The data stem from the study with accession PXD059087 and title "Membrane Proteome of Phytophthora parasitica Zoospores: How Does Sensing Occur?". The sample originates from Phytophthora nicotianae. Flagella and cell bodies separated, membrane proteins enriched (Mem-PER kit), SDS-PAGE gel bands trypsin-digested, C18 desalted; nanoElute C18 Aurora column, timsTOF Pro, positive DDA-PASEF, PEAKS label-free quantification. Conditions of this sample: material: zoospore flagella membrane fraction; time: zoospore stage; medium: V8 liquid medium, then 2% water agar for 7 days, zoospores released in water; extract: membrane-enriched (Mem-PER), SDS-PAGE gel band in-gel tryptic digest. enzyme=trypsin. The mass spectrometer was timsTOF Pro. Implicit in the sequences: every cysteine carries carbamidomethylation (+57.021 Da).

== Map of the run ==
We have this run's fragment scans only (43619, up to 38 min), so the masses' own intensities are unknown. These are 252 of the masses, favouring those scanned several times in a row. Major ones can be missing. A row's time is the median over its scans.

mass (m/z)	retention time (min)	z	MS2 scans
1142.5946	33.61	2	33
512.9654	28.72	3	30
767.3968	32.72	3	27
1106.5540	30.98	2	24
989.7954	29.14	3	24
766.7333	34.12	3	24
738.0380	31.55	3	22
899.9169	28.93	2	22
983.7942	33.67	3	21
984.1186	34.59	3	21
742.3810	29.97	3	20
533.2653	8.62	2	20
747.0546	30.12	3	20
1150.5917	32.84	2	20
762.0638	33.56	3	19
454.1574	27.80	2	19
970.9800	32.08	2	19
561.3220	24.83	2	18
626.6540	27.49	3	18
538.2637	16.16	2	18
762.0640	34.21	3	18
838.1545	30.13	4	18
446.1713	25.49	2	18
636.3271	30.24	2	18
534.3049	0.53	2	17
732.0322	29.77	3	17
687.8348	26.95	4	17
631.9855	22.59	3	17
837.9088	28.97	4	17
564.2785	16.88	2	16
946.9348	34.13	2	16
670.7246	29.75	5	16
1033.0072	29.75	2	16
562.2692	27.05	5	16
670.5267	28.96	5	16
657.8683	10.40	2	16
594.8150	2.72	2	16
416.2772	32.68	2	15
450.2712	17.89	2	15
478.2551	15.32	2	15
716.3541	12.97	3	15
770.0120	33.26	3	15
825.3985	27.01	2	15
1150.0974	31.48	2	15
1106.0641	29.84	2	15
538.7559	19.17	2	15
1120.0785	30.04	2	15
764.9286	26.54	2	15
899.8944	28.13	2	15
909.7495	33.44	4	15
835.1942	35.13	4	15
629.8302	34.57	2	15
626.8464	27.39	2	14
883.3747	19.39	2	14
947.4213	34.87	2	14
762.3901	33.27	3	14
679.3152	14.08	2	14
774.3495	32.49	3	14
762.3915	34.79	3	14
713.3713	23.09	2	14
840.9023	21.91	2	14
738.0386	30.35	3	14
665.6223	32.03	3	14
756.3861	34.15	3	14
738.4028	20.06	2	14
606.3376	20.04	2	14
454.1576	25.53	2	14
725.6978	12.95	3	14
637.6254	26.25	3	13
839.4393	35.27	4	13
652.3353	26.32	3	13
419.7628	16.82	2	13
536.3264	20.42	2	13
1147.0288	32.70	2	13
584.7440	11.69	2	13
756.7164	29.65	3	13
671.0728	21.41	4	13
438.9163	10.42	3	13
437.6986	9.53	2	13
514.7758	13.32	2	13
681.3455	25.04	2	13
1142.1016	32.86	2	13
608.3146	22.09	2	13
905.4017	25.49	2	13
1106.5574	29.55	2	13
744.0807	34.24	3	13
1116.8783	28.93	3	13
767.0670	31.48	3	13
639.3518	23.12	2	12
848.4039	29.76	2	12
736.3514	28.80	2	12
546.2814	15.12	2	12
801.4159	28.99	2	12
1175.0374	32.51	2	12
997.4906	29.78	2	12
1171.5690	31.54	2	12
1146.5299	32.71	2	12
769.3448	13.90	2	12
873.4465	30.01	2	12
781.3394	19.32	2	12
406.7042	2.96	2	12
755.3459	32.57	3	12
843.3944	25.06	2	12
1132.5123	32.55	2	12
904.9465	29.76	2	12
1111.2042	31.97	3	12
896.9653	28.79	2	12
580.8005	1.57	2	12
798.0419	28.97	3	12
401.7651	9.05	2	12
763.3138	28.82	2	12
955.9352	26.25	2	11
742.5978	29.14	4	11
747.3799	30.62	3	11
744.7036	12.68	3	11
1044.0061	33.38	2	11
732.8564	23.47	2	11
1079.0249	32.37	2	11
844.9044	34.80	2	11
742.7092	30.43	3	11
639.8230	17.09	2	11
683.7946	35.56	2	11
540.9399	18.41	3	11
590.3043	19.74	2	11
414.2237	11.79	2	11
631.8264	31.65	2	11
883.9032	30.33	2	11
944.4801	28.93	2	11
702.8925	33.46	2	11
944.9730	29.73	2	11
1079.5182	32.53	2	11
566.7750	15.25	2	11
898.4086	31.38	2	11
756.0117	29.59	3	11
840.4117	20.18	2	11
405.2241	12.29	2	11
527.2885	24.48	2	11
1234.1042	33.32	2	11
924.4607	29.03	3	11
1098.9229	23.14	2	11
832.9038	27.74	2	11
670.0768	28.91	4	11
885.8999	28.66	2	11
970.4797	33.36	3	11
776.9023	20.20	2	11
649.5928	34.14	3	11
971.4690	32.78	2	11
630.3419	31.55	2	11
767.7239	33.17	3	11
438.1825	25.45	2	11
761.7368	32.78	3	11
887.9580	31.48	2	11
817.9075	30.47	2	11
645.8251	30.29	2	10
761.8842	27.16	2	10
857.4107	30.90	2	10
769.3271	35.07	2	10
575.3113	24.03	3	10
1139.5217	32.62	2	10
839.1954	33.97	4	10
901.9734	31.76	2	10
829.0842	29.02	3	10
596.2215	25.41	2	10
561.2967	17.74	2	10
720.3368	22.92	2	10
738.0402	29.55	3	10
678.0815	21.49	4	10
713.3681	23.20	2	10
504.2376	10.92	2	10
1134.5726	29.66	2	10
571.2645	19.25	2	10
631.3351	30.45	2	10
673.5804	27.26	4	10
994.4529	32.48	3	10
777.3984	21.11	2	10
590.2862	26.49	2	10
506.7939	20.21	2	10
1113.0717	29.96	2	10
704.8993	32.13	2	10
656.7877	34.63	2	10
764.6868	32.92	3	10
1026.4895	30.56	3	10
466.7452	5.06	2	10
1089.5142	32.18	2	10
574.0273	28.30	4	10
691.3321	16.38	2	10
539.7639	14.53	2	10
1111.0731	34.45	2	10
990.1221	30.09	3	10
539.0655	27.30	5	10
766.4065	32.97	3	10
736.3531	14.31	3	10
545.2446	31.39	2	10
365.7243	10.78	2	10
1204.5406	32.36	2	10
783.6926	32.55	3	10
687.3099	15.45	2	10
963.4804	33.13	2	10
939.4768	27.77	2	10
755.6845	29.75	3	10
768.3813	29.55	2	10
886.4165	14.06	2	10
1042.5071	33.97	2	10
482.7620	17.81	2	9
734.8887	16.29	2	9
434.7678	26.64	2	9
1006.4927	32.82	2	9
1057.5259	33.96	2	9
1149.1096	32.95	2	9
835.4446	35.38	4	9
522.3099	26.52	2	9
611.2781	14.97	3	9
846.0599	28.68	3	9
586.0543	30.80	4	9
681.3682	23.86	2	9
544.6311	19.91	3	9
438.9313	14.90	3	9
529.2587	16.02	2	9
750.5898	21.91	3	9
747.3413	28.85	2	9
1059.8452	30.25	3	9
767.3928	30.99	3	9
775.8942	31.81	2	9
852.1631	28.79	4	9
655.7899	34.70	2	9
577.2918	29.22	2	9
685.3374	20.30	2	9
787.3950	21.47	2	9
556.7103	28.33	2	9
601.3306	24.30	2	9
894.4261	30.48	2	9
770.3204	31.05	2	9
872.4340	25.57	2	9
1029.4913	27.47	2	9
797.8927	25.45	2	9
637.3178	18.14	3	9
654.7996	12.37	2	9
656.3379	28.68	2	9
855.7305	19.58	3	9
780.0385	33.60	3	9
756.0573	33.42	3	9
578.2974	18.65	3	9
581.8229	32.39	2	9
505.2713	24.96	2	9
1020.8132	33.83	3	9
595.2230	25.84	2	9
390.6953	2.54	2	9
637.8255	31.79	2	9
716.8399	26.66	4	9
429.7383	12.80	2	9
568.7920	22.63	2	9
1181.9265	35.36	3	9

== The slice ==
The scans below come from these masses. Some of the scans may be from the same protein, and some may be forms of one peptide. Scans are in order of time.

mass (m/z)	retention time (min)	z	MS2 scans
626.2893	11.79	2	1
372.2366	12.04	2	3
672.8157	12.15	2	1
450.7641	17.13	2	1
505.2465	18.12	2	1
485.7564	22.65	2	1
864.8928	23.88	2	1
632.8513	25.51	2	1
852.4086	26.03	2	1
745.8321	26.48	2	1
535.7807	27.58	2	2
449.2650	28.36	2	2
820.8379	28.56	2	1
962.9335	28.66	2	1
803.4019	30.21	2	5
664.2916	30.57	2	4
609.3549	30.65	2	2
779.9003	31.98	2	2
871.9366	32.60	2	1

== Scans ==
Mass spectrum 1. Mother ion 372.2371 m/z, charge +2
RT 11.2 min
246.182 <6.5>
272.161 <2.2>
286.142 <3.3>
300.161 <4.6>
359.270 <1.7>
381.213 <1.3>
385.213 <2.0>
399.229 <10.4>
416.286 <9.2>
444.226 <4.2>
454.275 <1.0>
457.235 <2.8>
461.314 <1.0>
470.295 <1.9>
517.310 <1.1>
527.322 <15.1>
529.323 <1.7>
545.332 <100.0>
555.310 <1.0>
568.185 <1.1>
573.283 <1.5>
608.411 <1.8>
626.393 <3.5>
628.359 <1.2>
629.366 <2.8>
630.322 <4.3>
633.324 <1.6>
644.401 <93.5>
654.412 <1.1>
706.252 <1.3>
Likeliest peptide: VVEGIVK [0.99]
Peak annotations: y2 (246.182); int(VEG) (286.142); y3 (359.270); b4 (385.213); int(VEGI) (399.229); y4 (416.286); y5-H2O (527.322); y5 (545.332); y6-H2O (626.393); y6 (644.401)

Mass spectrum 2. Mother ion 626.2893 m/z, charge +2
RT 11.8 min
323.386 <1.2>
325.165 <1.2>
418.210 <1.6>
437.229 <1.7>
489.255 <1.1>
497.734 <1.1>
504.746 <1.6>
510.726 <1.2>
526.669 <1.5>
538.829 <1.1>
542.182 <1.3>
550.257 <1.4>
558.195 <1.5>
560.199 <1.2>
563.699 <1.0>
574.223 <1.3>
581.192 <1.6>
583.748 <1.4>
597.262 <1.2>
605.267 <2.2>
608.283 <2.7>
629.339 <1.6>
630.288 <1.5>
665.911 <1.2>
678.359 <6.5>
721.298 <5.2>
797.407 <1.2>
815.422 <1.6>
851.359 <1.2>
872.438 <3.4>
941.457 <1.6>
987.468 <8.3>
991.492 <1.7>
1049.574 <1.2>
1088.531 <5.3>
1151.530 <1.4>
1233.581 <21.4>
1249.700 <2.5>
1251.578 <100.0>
Likeliest peptide: YTDGHFLNER [0.99]
Peak annotations: y3 (418.210); b5 (574.223); y5 (678.359); b6 (721.298); y6-H2O (797.407); y6 (815.422); y7 (872.438); y8 (987.468); y9 (1088.531); precursor (1251.578)

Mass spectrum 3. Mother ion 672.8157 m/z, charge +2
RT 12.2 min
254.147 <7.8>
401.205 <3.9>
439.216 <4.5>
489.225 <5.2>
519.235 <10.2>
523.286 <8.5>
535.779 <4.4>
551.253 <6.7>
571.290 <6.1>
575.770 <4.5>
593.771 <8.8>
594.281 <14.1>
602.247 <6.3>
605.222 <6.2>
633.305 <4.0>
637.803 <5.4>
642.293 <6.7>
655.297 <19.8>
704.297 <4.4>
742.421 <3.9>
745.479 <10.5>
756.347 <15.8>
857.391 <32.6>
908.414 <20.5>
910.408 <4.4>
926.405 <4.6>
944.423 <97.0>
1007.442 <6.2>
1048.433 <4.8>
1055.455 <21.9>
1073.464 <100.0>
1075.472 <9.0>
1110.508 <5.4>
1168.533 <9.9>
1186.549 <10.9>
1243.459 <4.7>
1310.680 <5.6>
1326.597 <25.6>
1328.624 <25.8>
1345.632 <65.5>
Likeliest peptide: ASIESTTSEYEK [0.99]
Peak annotations: b3-H2O (254.147); b4 (401.205); y3 (439.216); y10^2 (593.771); y5 (655.297); y6 (756.347); y7 (857.391); y8-H2O (926.405); y8 (944.423); y9-H2O (1055.455); y9 (1073.464); y10-H2O (1168.533); y10 (1186.549)

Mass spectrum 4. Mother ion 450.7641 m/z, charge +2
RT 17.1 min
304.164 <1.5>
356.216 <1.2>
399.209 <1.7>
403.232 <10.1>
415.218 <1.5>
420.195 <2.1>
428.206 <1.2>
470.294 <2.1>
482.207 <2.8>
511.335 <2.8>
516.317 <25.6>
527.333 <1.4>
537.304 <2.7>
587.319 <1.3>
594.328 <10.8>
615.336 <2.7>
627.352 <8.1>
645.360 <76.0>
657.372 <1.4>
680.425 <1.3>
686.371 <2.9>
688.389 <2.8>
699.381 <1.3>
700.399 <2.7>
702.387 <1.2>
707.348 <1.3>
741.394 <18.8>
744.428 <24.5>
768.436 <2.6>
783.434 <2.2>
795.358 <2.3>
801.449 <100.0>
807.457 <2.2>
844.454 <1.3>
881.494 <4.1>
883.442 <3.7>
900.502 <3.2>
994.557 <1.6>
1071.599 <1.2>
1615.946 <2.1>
Likeliest peptide: VGVEIVER [0.99]
Peak annotations: y2 (304.164); y3 (403.232); y4 (516.317); y5-H2O (627.352); y5 (645.360); y6 (744.428); y7-H2O (783.434); y7 (801.449)

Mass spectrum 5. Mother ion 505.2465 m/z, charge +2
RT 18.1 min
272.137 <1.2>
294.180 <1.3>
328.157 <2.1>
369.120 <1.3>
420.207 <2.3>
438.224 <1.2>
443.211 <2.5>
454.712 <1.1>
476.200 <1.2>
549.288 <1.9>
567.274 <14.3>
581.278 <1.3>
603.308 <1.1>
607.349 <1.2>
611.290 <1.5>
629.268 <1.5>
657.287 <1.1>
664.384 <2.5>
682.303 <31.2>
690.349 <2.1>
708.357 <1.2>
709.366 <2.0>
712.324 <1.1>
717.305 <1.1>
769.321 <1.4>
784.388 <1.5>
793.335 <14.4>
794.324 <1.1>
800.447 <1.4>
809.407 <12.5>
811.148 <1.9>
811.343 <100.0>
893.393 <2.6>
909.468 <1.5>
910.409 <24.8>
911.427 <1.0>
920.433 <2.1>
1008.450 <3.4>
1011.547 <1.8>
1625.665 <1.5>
Likeliest peptide: VVEDFMNR [0.99]
Peak annotations: y2-NH3 (272.137); y3 (420.207); b4 (443.211); y4 (567.274); y5 (682.303); y6-H2O (793.335); y6-NH3 (794.324); y6 (811.343); y7-NH3 (893.393); y7 (910.409)

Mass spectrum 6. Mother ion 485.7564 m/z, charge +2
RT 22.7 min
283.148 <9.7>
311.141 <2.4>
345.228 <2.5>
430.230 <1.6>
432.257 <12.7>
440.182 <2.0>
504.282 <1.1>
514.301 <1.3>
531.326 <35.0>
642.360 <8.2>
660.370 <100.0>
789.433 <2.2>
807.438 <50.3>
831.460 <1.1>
Likeliest peptide: YFEVSGIR [0.99]
Peak annotations: a2 (283.148); b2 (311.141); y3 (345.228); y4 (432.257); b3 (440.182); y5-NH3 (514.301); y5 (531.326); y6-H2O (642.360); y6 (660.370); y7-H2O (789.433); y7 (807.438)

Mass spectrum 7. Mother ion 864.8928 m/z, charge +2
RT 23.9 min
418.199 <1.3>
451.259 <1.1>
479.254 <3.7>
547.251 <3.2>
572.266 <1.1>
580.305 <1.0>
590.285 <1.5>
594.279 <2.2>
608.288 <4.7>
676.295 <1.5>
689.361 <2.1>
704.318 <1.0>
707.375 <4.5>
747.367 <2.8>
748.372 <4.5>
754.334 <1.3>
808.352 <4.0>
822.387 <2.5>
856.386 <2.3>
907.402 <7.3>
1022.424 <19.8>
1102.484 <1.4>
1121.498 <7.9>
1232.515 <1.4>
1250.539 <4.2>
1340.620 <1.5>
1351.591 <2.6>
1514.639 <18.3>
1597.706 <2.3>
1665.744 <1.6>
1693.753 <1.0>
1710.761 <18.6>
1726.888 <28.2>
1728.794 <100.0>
Likeliest peptide: ITYTEVDCSLEENR [0.99]
Peak annotations: y3 (418.199); a4 (451.259); b4 (479.254); y4 (547.251); a5 (580.305); b5-H2O (590.285); b5 (608.288); y11^2 (676.295); b6-H2O (689.361); b6 (707.375); y6 (747.367); y13^2 (808.352); b7 (822.387); precursor-NH3^2 (856.386); y7 (907.402); y8 (1022.424); y9 (1121.498); y10-H2O (1232.515); y10 (1250.539); y11 (1351.591); y12 (1514.639); y13-H2O (1597.706); precursor (1728.794)

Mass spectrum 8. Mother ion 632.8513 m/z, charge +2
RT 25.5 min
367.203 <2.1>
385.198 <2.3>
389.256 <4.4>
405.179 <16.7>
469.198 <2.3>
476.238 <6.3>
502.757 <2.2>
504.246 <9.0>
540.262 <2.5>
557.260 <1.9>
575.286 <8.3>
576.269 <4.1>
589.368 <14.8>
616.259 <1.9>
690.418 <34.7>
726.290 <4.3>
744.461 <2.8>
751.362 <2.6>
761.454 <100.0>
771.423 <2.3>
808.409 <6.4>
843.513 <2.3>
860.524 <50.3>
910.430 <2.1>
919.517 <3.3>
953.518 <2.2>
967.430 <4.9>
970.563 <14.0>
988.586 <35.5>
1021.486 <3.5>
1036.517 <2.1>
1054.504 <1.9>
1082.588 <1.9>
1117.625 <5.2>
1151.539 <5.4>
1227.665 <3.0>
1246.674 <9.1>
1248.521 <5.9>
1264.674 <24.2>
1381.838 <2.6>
Likeliest peptide: FEQVATSITIR [0.99]
Peak annotations: y3 (389.256); b3 (405.179); b4 (504.246); b5 (575.286); y5 (589.368); y6 (690.418); y7 (761.454); y8 (860.524); y9-H2O (970.563); y9 (988.586); y10 (1117.625)

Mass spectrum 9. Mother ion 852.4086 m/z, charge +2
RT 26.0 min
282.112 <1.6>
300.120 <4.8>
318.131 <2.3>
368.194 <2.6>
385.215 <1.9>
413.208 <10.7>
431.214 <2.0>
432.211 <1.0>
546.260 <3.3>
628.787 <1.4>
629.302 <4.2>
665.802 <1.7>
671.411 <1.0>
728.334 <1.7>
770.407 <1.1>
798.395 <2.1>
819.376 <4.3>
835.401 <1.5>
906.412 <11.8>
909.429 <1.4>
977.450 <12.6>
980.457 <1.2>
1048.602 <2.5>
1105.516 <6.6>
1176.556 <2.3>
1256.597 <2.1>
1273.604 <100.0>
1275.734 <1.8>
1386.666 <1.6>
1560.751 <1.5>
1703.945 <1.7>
Likeliest peptide: [+42.0106]-TSSLPAQASCLQDQR [0.99]
Peak annotations: b3-H2O (300.120); b3 (318.131); int(PAQA) (368.194); b4-H2O (413.208); b4 (431.214); y4 (546.260); y11-NH3^2 (628.787); a8 (770.407); b8 (798.395); y6 (819.376); y7 (906.412); y8 (977.450); y9 (1105.516); y10 (1176.556); y11 (1273.604); y12 (1386.666); y14 (1560.751)

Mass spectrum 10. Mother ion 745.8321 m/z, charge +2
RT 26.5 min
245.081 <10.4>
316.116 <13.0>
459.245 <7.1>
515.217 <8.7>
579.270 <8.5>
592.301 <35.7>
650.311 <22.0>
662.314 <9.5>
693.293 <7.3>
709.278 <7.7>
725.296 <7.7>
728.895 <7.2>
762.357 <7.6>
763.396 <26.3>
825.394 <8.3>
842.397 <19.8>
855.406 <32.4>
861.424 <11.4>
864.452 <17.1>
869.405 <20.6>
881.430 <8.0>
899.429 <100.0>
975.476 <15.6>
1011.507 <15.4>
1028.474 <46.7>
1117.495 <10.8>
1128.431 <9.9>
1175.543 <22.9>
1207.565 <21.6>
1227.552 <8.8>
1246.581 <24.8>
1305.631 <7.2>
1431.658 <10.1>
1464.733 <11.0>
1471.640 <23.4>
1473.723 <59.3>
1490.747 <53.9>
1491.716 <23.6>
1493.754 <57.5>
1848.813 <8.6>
Likeliest peptide: DEAFEGSYGTWTK [0.99]
Peak annotations: b2 (245.081); b3 (316.116); y10-H2O^2 (579.270); y8 (899.429); y9 (1028.474); y10 (1175.543); y11 (1246.581)

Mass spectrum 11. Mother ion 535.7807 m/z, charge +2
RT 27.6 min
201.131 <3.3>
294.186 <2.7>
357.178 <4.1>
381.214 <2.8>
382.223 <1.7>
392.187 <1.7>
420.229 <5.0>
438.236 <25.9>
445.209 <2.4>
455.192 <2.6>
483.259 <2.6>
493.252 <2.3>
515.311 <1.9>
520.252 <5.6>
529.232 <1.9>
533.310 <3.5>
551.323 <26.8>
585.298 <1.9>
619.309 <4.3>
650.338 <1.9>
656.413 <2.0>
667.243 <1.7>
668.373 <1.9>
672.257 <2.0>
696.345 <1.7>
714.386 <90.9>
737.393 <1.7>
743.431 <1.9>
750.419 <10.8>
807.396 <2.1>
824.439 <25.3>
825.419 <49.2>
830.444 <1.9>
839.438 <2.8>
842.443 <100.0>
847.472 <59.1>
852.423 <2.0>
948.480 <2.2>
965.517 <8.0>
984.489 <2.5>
Likeliest peptide: DIQYIGSFK [0.99]
Peak annotations: y2 (294.186); b3 (357.178); y3 (381.214); y4-H2O (420.229); y4 (438.236); y5-H2O (533.310); y5 (551.323); y6 (714.386); y7-H2O (824.439); y7-NH3 (825.419); y7 (842.443)

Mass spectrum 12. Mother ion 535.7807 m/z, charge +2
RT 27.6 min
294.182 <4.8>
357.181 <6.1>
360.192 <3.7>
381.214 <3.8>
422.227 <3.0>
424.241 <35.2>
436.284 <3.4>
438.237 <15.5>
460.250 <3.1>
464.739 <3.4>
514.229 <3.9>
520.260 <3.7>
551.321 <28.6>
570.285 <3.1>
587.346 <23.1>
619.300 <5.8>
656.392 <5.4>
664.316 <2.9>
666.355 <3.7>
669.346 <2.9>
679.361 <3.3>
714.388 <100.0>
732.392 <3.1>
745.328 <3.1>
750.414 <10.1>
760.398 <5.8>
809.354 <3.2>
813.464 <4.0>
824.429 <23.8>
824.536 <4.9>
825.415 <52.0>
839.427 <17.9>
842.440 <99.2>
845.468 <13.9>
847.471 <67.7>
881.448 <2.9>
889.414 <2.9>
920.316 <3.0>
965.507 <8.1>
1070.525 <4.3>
The same precursor as scan 11 and at about the same time. The peaks in common include scan 11's b3, y2, y3, y4, y5, y6 and y7.
Likeliest peptide: DIQYIGSFK [0.99]
Peak annotations: y2 (294.182); b3 (357.181); y3 (381.214); y4 (438.237); y5 (551.321); y6 (714.388); y7-H2O (824.429); y7-NH3 (825.415); y7 (842.440)

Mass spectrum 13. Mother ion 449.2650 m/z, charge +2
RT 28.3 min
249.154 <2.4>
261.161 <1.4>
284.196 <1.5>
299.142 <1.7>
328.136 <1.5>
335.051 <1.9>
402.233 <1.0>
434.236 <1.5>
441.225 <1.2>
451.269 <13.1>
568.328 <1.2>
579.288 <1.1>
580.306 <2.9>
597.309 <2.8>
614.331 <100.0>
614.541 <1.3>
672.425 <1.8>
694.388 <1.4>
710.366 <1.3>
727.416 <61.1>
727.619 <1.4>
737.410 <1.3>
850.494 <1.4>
Likeliest peptide: GLIYYLR [0.95]
Peak annotations: b3 (284.196); y3-NH3 (434.236); y3 (451.269); y4-NH3 (597.309); y4 (614.331); y5 (727.416)

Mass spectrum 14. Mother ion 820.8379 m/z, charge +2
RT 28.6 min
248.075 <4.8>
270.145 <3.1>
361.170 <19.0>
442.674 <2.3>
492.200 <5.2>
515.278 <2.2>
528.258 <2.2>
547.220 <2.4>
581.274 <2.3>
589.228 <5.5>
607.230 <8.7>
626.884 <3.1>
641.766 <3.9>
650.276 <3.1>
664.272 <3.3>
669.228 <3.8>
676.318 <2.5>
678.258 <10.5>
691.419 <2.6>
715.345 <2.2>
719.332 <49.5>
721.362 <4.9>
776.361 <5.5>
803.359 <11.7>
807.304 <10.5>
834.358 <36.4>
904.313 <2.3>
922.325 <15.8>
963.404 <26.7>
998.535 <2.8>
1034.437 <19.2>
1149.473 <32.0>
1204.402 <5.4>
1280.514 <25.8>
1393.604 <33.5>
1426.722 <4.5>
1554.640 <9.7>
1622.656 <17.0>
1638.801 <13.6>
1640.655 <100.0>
Likeliest peptide: SCLMDAEDPTCWR [0.99]
Peak annotations: b4 (492.200); b5 (607.230); b6 (678.258); y5 (719.332); b7 (807.304); y6 (834.358); b8-H2O (904.313); b8 (922.325); y7 (963.404); y8 (1034.437); y9 (1149.473); y10 (1280.514); y11 (1393.604); precursor (1640.655)

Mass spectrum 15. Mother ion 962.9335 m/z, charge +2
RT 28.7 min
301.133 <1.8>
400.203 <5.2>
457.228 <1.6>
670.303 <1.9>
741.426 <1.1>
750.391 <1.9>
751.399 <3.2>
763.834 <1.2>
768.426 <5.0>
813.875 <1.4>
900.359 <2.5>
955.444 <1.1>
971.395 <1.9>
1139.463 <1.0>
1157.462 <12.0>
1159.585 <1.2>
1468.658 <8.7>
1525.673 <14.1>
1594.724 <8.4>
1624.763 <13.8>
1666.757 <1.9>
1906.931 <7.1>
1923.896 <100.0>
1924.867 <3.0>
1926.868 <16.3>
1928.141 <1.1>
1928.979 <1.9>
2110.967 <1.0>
Likeliest peptide: NWVGPTIGEADDTACYR [0.90]
Peak annotations: b2 (301.133); b3 (400.203); b4 (457.228); y5 (670.303); b7-H2O (750.391); y7 (900.359); y8 (971.395); y10-H2O (1139.463); y10 (1157.462); y13 (1468.658); y14 (1525.673); y15 (1624.763); precursor (1924.867)

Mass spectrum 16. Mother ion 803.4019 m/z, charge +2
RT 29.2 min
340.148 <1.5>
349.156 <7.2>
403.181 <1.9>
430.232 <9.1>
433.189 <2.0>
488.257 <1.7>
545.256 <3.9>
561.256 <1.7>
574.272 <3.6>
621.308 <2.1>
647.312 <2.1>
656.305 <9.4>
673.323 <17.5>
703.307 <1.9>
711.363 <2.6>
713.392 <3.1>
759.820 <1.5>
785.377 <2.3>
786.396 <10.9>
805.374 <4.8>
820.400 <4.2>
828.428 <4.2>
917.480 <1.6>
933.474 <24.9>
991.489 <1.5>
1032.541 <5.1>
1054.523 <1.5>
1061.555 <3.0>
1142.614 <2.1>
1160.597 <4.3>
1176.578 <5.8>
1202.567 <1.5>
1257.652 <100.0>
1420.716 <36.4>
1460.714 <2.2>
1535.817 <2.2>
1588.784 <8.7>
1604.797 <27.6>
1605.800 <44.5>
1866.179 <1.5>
Likeliest peptide: ANYPQVFLQDPEGK [0.99]
Peak annotations: b3 (349.156); y4 (430.232); y5 (545.256); b5 (574.272); b6-NH3 (656.305); b6 (673.323); y7 (786.396); b7 (820.400); b8 (933.474); y9 (1032.541); b9 (1061.555); y10 (1160.597); b10 (1176.578); y11 (1257.652); y12 (1420.716); precursor (1605.800)

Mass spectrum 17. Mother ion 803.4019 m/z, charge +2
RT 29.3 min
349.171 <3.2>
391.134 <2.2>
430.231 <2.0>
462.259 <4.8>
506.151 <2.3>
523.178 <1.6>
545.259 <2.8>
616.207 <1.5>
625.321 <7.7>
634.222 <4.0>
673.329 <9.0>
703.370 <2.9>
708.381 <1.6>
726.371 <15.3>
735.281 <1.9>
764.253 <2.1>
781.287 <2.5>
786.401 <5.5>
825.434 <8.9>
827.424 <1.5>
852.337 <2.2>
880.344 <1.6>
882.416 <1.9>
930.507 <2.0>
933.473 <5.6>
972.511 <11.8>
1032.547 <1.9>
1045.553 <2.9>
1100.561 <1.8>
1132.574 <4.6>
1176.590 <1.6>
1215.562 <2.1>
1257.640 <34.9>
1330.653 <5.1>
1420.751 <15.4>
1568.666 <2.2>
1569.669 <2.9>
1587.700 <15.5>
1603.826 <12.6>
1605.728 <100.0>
The same precursor as scan 16 and at about the same time. Shared peaks include scan 16's b6, b8, b10, y4, y5, y7, y9 and y11.
Likeliest peptide: ANYPQVFLQDPEGK [0.99]
Peak annotations: y4 (430.231); y5 (545.259); b6 (673.329); y7 (786.401); b8 (933.473); y9 (1032.547); b10 (1176.590); y11 (1257.640)

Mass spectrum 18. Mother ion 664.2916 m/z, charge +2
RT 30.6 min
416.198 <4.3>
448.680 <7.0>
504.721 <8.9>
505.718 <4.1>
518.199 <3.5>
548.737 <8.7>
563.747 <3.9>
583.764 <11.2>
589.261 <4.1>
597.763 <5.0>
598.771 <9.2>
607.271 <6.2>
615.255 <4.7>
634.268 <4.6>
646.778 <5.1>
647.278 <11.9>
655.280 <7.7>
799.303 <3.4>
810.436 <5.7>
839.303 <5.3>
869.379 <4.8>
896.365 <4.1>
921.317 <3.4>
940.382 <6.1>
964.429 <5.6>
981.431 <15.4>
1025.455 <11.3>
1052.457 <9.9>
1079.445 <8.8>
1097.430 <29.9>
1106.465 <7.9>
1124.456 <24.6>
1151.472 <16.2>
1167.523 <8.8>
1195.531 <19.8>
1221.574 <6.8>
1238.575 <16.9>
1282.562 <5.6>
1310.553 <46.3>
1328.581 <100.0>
Likeliest peptide: unknown

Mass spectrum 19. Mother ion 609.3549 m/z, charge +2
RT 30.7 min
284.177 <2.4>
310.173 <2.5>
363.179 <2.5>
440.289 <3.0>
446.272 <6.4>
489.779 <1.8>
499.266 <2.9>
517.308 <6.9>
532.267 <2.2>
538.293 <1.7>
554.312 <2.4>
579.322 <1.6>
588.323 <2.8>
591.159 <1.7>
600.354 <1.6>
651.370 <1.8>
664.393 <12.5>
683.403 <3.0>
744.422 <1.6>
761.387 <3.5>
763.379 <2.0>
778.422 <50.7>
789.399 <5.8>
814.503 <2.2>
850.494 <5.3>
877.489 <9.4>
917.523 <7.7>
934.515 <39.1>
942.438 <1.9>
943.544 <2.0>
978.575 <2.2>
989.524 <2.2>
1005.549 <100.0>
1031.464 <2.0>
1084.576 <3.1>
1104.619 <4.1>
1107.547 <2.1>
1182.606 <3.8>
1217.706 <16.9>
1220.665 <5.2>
Likeliest peptide: LVAGVNFAGLTR [0.99]
Peak annotations: b5 (440.289); y4 (446.272); y5 (517.308); precursor-H2O^2 (600.354); y7-NH3 (761.387); y7 (778.422); y8 (877.489); y9 (934.515); y10 (1005.549); y11 (1104.619); precursor (1217.706)

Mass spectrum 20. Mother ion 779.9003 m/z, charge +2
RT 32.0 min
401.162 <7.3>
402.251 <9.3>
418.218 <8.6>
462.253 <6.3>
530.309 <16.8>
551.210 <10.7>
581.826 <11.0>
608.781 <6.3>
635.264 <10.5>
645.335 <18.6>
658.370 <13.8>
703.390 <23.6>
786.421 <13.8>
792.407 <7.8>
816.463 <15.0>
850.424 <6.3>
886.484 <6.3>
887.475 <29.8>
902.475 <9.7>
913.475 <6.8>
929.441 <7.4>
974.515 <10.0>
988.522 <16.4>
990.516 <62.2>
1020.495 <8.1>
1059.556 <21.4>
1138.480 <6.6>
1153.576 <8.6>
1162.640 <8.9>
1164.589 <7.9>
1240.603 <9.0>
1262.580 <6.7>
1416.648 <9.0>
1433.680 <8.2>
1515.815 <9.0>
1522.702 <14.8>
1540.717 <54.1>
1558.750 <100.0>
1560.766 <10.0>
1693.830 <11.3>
Likeliest peptide: AEAEVDQIGAIWTR [0.90]
Peak annotations: b4 (401.162); y3 (462.253); y6 (703.390); y7 (816.463); y9 (1059.556)

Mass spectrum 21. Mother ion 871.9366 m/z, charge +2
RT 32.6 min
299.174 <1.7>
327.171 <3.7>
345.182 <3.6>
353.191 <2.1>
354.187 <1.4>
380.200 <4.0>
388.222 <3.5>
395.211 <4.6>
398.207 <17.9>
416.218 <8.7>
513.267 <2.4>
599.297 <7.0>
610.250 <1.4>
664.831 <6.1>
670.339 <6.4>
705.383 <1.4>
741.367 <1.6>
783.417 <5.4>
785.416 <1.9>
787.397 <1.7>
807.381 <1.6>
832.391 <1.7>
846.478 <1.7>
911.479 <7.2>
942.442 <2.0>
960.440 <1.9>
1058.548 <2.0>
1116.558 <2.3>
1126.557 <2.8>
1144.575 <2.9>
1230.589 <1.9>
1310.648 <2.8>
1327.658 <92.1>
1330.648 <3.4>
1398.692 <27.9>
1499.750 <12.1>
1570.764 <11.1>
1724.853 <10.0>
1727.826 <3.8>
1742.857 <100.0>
Likeliest peptide: ATATAPDGFQLAGFYGR [0.99]
Peak annotations: b4-H2O (327.171); b4 (345.182); a5 (388.222); y3 (395.211); b5-H2O (398.207); b5 (416.218); b6 (513.267); y5 (599.297); y6 (670.339); y14-H2O^2 (741.367); y7 (783.417); b9 (832.391); y8 (911.479); b10-H2O (942.442); b10 (960.440); y9 (1058.548); b12-H2O (1126.557); b12 (1144.575); y11 (1230.589); y12-NH3 (1310.648); y12 (1327.658); b14-H2O (1330.648); y13 (1398.692); y14 (1499.750); y15 (1570.764); precursor (1742.857)

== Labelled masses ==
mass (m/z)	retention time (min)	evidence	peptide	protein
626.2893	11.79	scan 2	YTDGHFLNER	Serine aminopeptidase S33 domain-containing protein (W2GPK0)
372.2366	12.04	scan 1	VVEGIVK	Jacalin-type lectin domain-containing protein (W2NGV0)
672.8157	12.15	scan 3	ASIESTTSEYEK	Chaperonin GroL (W2KT68)
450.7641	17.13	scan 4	VGVEIVER	Chaperonin GroL (W2KT68)
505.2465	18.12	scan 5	VVEDFMNR	Serine aminopeptidase S33 domain-containing protein (W2GPK0)
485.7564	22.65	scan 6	YFEVSGIR	Uncharacterized protein (A0A0W8CR19)
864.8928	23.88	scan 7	ITYTEVDCSLEENR	Uncharacterized protein (A0A0W8CR19)
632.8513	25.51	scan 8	FEQVATSITIR	Jacalin-type lectin domain-containing protein (W2NGV0)
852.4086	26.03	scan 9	[+42.0106]-TSSLPAQASCLQDQR	Serine aminopeptidase S33 domain-containing protein (W2GPK0)
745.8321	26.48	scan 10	DEAFEGSYGTWTK	Jacalin-type lectin domain-containing protein (W2NGV0)
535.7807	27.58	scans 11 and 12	DIQYIGSFK	Uncharacterized protein (A0A0W8CR19)
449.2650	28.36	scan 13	GLIYYLR	Jacalin-type lectin domain-containing protein (W2NGV0)
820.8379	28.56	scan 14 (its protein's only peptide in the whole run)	SCLMDAEDPTCWR	CREG2 protein (A0A0W8BWI3) (rests on one peptide)
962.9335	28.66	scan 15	NWVGPTIGEADDTACYR	Jacalin-type lectin domain-containing protein (W2NGV0)
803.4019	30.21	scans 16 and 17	ANYPQVFLQDPEGK	Uncharacterized protein (A0A0W8CR19)
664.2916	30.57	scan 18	not assigned	-
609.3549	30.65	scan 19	LVAGVNFAGLTR	Serine aminopeptidase S33 domain-containing protein (W2GPK0)
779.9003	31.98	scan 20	AEAEVDQIGAIWTR	Jacalin-type lectin domain-containing protein (W2NGV0)
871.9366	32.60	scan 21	ATATAPDGFQLAGFYGR	Jacalin-type lectin domain-containing protein (W2NGV0)

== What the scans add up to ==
- Scans 1, 8, 10, 13, 15, 20 and 21: 7 peptides of Jacalin-type lectin domain-containing protein (L914_07520, W2NGV0). These scans cover residues 445-455, 534-564, 590-606, 701-707, 760-766 and 967-979 of its 1075 residues.
- Scans 2, 5, 9 and 19: 4 peptides of Serine aminopeptidase S33 domain-containing protein (L915_10769, W2GPK0). These scans cover residues 2-26, 191-202 and 269-276 of its 327 residues.
- Scans 3 and 4: 2 peptides of Chaperonin GroL (L914_12624, W2KT68). These scans cover residues 396-407 and 485-492 of its 598 residues.
- Scans 6, 7, 11, 12, 16 and 17: 4 peptides of Uncharacterized protein (AM587_10004333, A0A0W8CR19). These scans cover residues 226-239 and 245-275 of its 323 residues.